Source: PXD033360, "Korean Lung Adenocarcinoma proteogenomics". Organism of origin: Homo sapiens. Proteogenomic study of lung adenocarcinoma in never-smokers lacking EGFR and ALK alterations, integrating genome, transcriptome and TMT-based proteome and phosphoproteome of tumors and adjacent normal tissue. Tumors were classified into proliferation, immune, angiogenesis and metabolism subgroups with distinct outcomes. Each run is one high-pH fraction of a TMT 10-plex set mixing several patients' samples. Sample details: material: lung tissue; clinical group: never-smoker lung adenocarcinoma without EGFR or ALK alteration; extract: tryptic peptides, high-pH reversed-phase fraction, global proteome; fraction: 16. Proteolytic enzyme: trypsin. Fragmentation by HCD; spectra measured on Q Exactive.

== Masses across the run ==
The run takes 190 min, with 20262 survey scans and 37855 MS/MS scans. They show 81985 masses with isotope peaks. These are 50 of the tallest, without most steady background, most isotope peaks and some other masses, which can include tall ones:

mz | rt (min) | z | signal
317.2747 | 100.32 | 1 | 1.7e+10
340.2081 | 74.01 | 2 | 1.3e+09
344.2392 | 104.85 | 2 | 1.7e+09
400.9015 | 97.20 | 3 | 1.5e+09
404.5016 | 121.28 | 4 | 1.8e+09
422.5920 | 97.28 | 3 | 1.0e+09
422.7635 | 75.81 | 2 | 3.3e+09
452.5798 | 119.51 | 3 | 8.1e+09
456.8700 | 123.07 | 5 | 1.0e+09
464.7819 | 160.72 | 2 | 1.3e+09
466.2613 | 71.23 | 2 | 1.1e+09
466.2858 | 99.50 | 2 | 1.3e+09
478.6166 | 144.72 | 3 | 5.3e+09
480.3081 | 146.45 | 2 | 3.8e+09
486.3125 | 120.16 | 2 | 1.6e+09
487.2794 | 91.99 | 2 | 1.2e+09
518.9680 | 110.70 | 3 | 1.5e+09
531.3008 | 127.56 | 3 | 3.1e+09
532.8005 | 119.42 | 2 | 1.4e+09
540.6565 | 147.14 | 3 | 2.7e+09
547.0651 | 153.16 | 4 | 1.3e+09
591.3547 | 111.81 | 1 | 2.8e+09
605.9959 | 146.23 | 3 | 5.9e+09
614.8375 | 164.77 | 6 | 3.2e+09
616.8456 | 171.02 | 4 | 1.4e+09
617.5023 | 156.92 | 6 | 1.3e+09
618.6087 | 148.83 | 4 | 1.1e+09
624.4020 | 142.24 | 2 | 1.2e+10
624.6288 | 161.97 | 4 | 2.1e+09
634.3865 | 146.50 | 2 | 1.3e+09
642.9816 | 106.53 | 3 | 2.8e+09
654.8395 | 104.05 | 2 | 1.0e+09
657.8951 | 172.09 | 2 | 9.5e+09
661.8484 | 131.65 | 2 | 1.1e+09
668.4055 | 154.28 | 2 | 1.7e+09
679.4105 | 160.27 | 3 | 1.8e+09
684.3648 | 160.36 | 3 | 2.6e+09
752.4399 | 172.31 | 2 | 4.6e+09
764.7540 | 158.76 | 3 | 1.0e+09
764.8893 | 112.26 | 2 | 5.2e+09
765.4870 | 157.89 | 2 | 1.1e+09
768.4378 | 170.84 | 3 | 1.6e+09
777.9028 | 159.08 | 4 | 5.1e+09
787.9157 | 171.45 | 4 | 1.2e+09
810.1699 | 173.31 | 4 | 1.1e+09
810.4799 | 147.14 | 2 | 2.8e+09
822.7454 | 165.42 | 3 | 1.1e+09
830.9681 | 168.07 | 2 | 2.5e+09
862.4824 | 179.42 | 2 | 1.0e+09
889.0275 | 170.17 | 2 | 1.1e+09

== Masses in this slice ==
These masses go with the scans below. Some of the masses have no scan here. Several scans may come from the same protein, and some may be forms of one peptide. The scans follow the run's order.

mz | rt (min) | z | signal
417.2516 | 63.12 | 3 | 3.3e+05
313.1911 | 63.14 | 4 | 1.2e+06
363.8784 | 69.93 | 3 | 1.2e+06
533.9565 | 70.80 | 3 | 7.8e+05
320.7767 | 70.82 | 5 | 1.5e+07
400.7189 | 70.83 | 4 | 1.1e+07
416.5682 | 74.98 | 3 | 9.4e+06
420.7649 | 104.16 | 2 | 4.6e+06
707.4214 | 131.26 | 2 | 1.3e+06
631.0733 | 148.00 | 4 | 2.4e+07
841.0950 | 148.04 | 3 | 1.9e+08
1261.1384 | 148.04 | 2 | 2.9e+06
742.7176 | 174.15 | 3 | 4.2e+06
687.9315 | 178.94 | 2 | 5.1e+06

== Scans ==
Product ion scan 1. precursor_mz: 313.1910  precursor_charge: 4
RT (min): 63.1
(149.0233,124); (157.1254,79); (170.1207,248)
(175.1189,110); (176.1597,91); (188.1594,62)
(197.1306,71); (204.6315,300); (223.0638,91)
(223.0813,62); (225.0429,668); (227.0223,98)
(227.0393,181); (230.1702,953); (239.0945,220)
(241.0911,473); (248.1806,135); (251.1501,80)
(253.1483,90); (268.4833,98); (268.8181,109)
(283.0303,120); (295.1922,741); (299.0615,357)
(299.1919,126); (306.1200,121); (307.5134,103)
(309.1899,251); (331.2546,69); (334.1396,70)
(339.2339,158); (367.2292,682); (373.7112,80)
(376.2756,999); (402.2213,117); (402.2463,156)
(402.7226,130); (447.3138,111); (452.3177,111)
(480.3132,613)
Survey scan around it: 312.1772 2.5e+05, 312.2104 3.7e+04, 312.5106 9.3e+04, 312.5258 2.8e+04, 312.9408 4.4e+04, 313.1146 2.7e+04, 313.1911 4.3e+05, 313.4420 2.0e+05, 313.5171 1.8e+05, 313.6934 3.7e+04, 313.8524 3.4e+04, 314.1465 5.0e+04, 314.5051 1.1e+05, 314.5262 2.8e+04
Sequence: [TMT6plex]-HLHEGAK[TMT6plex] - almost certain
Marked peaks:
y1: 376.2756
tag ion: 230.1702
b1: 367.2292
b2: 480.3132
b3++: 309.1899
a1: 339.2339
b5++: 402.2213
y2: 447.3138
a2: 452.3177
b5+++: 268.4833
b4++: 373.7112

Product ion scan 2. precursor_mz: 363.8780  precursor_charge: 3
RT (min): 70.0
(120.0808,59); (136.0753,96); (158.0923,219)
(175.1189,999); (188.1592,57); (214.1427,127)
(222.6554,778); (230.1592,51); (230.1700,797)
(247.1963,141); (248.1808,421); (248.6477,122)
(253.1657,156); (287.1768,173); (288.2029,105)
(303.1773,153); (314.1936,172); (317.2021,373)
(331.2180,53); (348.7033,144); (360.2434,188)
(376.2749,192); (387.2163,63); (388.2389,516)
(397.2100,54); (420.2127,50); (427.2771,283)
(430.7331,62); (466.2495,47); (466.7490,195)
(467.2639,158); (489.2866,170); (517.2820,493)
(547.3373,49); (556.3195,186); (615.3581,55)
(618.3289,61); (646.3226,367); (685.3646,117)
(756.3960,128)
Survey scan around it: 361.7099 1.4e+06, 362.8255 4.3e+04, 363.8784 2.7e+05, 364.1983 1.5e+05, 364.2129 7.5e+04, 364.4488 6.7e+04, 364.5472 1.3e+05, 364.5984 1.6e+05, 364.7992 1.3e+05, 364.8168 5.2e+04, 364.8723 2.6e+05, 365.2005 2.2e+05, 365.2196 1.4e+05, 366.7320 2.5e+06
Sequence: [TMT6plex]-SAEELRR - almost certain
Marked peaks:
y1: 175.1189
tag ion: 230.1700
y3++: 222.6554
b2: 388.2389
b3: 517.2820
b1: 317.2021
b4: 646.3226
y3-NH3: 427.2771
y1-NH3: 158.0923
a2: 360.2434
y4-NH3: 556.3195
y4++: 287.1768
y2-NH3: 314.1936
a3: 489.2866
y6-NH3: 756.3960
y3-NH3++: 214.1427
y5-NH3: 685.3646
y6++: 387.2163
a4: 618.3289
y2: 331.2180

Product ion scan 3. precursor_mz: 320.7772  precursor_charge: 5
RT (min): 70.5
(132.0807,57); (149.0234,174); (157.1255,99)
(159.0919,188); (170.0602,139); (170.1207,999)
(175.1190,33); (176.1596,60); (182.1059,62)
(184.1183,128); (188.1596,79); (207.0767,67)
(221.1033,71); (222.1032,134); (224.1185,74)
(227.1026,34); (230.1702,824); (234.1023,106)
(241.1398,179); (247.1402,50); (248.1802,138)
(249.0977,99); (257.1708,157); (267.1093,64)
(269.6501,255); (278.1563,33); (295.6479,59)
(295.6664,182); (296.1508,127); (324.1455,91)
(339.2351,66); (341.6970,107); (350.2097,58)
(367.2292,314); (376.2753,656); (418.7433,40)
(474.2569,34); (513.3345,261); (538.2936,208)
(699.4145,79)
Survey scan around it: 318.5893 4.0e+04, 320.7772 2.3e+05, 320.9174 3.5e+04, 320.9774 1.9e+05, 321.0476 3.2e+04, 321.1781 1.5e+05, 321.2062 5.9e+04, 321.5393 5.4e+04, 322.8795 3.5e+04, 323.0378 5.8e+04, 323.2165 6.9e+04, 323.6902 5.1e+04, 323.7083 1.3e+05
Sequence: [TMT6plex]-HNGPEHWHK[TMT6plex] - almost certain
Marked peaks:
tag ion: 230.1702
y1: 376.2753
b1: 367.2292
y2: 513.3345
b3++: 269.6501
b3: 538.2936
immonium W: 159.0919
b2++: 241.1398
y2++: 257.1708
b1++: 184.1183
internal HW-CO: 296.1508
y3-NH3++: 341.6970
internal EH-H2O: 249.0977
internal HW: 324.1455
y3: 699.4145
a1: 339.2351
internal EH: 267.1093
y3++: 350.2097
y4++: 418.7433
y5-H2O++: 474.2569
internal PE: 227.1026

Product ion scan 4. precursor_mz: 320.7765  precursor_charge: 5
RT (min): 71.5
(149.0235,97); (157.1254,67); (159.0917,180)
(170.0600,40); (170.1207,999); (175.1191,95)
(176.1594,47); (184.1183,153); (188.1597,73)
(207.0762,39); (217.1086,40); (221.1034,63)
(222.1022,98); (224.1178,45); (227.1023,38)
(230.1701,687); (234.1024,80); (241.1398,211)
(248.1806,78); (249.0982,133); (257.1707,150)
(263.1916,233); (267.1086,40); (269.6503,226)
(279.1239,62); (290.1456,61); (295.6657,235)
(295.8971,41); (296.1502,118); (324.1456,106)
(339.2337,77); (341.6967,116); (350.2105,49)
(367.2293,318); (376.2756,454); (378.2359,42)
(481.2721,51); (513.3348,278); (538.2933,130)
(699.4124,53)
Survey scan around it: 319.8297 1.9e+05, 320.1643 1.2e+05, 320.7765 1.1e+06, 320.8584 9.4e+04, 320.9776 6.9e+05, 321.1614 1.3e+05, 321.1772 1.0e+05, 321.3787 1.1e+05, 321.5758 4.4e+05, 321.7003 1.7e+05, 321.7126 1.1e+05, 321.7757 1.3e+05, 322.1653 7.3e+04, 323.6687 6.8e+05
Same precursor as scan 3. Recurring here: scan 3's b2++, b3, b3++, y1, y2, y2++, y3 and y3++.
Sequence: [TMT6plex]-HNGPEHWHK[TMT6plex] - almost certain
Marked peaks:
tag ion: 230.1701
y1: 376.2756
b1: 367.2293
y2: 513.3348
b3++: 269.6503
b2++: 241.1398
immonium W: 159.0917
b1++: 184.1183
y2++: 257.1707
internal EH-H2O: 249.0982
b3: 538.2933
internal HW-CO: 296.1502
y3-NH3++: 341.6967
internal HW: 324.1456
a1: 339.2337
y3: 699.4124
b2: 481.2721
y3++: 350.2105
internal EH: 267.1086
internal PE: 227.1023

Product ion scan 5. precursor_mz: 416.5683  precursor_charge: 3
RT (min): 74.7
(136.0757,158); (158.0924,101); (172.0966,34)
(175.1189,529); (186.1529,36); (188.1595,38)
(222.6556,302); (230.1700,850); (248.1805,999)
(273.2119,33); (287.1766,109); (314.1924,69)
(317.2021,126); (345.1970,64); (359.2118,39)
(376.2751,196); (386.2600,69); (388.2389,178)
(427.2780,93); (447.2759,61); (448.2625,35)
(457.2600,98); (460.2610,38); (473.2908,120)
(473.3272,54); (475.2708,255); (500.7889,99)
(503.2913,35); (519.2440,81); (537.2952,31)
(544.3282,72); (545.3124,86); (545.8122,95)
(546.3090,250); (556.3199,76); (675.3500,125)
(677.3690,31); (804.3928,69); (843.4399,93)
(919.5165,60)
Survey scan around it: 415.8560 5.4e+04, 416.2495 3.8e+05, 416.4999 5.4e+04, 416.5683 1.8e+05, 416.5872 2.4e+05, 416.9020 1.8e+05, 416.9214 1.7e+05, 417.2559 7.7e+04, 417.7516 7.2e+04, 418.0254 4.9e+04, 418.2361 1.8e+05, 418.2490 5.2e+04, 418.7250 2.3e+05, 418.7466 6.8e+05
Relative to scan 2, this peptide measures about 158.07 Da heavier. Shared peaks include scan 2's b1, b2, y1, y3++ and y4++. Shifted by that mass: scan 2's b3 to 675.3500 (b5 here), b4 to 804.3928 (b6 here).
Sequence: [TMT6plex]-SASAEELRR - almost certain
Marked peaks:
tag ion: 230.1700
y1: 175.1189
y3++: 222.6556
b3: 475.2708
b4: 546.3090
b2: 388.2389
b1: 317.2021
b5: 675.3500
y4++: 287.1766
y1-NH3: 158.0924
b3-H2O: 457.2600
y3-NH3: 427.2780
y4-NH3: 556.3199
y2-NH3: 314.1924
b6: 804.3928
a3: 447.2759
b8++: 537.2952

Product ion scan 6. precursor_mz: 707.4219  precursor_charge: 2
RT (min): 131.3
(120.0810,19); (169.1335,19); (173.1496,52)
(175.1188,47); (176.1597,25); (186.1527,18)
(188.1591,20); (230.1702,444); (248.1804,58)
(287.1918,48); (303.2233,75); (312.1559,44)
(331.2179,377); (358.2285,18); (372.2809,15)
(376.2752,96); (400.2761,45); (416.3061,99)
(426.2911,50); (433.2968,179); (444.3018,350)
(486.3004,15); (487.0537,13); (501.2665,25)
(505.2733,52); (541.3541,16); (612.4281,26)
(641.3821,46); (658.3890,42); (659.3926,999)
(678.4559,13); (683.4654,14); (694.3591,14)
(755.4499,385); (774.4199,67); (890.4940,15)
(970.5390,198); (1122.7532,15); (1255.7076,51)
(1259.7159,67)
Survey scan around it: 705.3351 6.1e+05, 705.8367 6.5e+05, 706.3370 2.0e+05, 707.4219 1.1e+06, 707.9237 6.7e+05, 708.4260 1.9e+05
Sequence: [TMT6plex]-TLPVDPEGK[TMT6plex] - almost certain
Marked peaks:
y4: 659.3926
tag ion: 230.1702
b5: 755.4499
b1: 331.2179
b2: 444.3018
y7: 970.5390
y2: 433.2968
a2: 416.3061
y1: 376.2752
a1: 303.2233
y5: 774.4199
b2-H2O: 426.2911
y4-H2O: 641.3821
internal PVD: 312.1559
b3: 541.3541

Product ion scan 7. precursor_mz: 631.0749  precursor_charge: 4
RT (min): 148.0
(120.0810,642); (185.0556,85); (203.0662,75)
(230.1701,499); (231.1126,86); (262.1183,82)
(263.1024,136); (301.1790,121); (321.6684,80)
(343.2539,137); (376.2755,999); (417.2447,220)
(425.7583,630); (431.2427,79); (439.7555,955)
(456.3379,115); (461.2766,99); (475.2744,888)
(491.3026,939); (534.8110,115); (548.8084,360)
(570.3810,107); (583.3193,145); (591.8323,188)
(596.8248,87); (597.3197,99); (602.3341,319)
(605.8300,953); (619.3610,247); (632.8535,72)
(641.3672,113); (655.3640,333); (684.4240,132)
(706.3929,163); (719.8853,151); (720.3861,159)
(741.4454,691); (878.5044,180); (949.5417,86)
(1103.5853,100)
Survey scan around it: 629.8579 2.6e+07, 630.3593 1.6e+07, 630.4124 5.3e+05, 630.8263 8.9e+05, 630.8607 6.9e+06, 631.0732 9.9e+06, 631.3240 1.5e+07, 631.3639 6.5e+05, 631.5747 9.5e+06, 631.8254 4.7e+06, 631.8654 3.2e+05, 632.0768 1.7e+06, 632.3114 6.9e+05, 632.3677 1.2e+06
Sequence: [TMT6plex]-ILNNGHAFNVEFDDSQDK[TMT6plex] - almost certain
Marked peaks:
y1: 376.2755
b6++: 439.7555
b9++: 605.8300
y2: 491.3026
b7++: 475.2744
b5: 741.4454
immonium F: 120.0810
tag ion: 230.1701
b8++: 548.8084
b10++: 655.3640
y3-NH3: 602.3341
y3: 619.3610
b6: 878.5044
y4: 706.3929
b11++ 13C: 720.3861
b11++: 719.8853
b1: 343.2539
internal FD: 263.1024
b4: 684.4240
y3-H2O++: 301.1790
b2: 456.3379
b3: 570.3810
b9-NH3++: 597.3197
b9-H2O++: 596.8248
b7: 949.5417
internal DS-H2O: 185.0556
internal FN: 262.1183
b6-NH3++: 431.2427
internal DS: 203.0662

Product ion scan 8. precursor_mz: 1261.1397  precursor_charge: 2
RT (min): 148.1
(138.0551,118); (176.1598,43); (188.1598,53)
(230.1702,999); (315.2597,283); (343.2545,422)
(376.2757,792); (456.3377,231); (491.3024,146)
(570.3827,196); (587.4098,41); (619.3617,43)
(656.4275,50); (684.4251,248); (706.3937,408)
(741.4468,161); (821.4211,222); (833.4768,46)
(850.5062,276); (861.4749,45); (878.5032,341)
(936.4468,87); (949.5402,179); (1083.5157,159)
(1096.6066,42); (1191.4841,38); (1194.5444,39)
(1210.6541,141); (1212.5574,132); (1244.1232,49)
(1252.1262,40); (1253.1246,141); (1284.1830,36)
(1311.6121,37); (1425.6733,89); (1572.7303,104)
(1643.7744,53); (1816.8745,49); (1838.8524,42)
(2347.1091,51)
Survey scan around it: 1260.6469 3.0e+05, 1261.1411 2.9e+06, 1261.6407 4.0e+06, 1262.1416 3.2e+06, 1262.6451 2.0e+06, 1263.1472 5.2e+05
Same neutral mass as scan 7, in a different charge state and at about the same time. The peaks in common include scan 7's b4, b5, b6, b7, y1, y2, y3 and y4.
Sequence: [TMT6plex]-ILNNGHAFNVEFDDSQDK[TMT6plex] - almost certain
Marked peaks:
tag ion: 230.1702
y1: 376.2757
b1: 343.2545
y4: 706.3937
b6: 878.5032
a1: 315.2597
a6: 850.5062
b4: 684.4251
b2: 456.3377
y5: 821.4211
b3: 570.3827
b7: 949.5402
b5: 741.4468
y7: 1083.5157
y2: 491.3024
b9: 1210.6541
y8: 1212.5574
y11: 1572.7303
y10: 1425.6733
y6: 936.4468
y12: 1643.7744
a4: 656.4275
b6-NH3: 861.4749
y3: 619.3617
b8: 1096.6066
precursor-H2O++: 1252.1262
y8-H2O: 1194.5444

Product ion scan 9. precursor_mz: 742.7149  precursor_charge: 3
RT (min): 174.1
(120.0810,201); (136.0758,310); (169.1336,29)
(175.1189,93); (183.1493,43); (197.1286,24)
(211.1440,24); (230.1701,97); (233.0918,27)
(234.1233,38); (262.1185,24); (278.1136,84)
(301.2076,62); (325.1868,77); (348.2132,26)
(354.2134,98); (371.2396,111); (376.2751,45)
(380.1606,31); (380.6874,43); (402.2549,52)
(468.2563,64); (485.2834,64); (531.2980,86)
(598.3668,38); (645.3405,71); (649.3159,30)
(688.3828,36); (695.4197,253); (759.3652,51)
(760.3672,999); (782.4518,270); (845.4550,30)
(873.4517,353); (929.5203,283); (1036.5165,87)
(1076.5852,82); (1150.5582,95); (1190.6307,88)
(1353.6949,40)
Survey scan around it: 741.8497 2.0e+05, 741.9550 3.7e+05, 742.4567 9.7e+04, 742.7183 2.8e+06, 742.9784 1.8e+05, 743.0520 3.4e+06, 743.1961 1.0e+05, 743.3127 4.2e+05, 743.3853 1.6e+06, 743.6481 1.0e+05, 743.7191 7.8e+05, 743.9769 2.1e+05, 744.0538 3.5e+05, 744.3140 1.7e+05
Sequence: [TMT6plex]-ATENDIYNFFSPLNPVR - almost certain
Marked peaks:
b5: 760.3672
b6: 873.4517
immonium Y: 136.0758
y8: 929.5203
y7: 782.4518
y6: 695.4197
immonium F: 120.0810
y3: 371.2396
y3-NH3: 354.2134
tag ion: 230.1701
b8: 1150.5582
y1: 175.1189
y10: 1190.6307
b7: 1036.5165
b3: 531.2980
internal YN: 278.1136
y9: 1076.5852
internal PLN: 325.1868
b4: 645.3405
y4-NH3: 468.2563
y4: 485.2834
b1: 301.2076
b2: 402.2549
internal PL-CO: 183.1493
y11: 1353.6949
y5: 598.3668
internal NF-CO: 234.1233
a6: 845.4550
internal PV-CO: 169.1336
y6++: 348.2132
internal PL: 211.1440
internal NF: 262.1185
internal PV: 197.1286

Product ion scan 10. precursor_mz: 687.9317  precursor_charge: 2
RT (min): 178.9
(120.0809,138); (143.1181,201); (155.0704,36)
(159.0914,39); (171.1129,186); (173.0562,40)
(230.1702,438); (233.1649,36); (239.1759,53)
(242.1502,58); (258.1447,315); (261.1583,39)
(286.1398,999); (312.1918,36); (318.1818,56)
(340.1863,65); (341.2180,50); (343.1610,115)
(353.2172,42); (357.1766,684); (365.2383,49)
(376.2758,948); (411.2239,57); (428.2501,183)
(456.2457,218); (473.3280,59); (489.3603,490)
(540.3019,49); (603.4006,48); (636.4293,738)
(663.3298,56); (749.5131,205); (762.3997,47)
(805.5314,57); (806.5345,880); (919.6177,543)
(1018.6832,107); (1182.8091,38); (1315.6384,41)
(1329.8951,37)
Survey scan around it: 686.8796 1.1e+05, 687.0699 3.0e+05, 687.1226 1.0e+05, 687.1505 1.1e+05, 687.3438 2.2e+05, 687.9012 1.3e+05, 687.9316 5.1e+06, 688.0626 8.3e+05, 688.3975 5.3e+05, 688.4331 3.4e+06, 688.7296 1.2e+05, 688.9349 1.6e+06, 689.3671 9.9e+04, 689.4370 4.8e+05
Sequence: DGLAVLGIFLK[TMT6plex] - more likely than not; or DGIAVIGIFLK[TMT6plex] - less likely
Marked peaks, taking the likeliest candidate:
b3: 286.1398
y1: 376.2758
y5: 806.5345
y3: 636.4293
b4: 357.1766
y6: 919.6177
y2: 489.3603
tag ion: 230.1702
a3: 258.1447
b5: 456.2457
y4: 749.5131
internal GL-CO: 143.1181
internal GL: 171.1129
a5: 428.2501
immonium F: 120.0809
y7: 1018.6832
internal GLA: 242.1502
internal GIF: 318.1818
internal GLAV: 341.2180
b2: 173.0562
internal IF: 261.1583
internal IF-CO: 233.1649

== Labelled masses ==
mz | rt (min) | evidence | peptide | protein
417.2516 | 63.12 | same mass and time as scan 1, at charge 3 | [TMT6plex]-HLHEGAK[TMT6plex] | APOL3 (or a close relative)
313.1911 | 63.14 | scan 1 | [TMT6plex]-HLHEGAK[TMT6plex] | APOL3 (or a close relative)
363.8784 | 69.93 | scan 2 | [TMT6plex]-SAEELRR | APOL3 (or a close relative)
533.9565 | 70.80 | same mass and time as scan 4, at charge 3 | [TMT6plex]-HNGPEHWHK[TMT6plex] | CA2
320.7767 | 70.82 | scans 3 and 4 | [TMT6plex]-HNGPEHWHK[TMT6plex] | CA2
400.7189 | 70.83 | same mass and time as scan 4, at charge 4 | [TMT6plex]-HNGPEHWHK[TMT6plex] | CA2
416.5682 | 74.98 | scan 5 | [TMT6plex]-SASAEELRR | APOL3
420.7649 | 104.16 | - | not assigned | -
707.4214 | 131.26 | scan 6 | [TMT6plex]-TLPVDPEGK[TMT6plex] | HNRNPF
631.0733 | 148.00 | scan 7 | [TMT6plex]-ILNNGHAFNVEFDDSQDK[TMT6plex] | CA2
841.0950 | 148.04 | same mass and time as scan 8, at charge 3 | [TMT6plex]-ILNNGHAFNVEFDDSQDK[TMT6plex] | CA2
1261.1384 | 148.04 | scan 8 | [TMT6plex]-ILNNGHAFNVEFDDSQDK[TMT6plex] | CA2
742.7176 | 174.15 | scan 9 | [TMT6plex]-ATENDIYNFFSPLNPVR | HNRNPF (or a close relative)
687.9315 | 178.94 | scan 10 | DGLAVLGIFLK[TMT6plex] (I or L uncertain) | CA2 (or a close relative)

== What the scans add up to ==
- Scans 1, 2 and 5: 3 peptides of Apolipoprotein L3 (APOL3, O95236). These scans cover residues 362-377 of its 402 residues. 2 of the peptides could also come from a close relative.
- Scans 3, 4, 7, 8 and 10: 3 peptides of Carbonic anhydrase 2 (CA2, P00918). These scans cover residues 10-18, 59-76 and 138-148 of its 260 residues. 1 of the peptides could also come from a close relative.
- Scans 6 and 9: 2 peptides of Heterogeneous nuclear ribonucleoprotein F (HNRNPF, P52597). These scans cover residues 142-150 and 300-316 of its 415 residues. 1 of the peptides could also come from a close relative.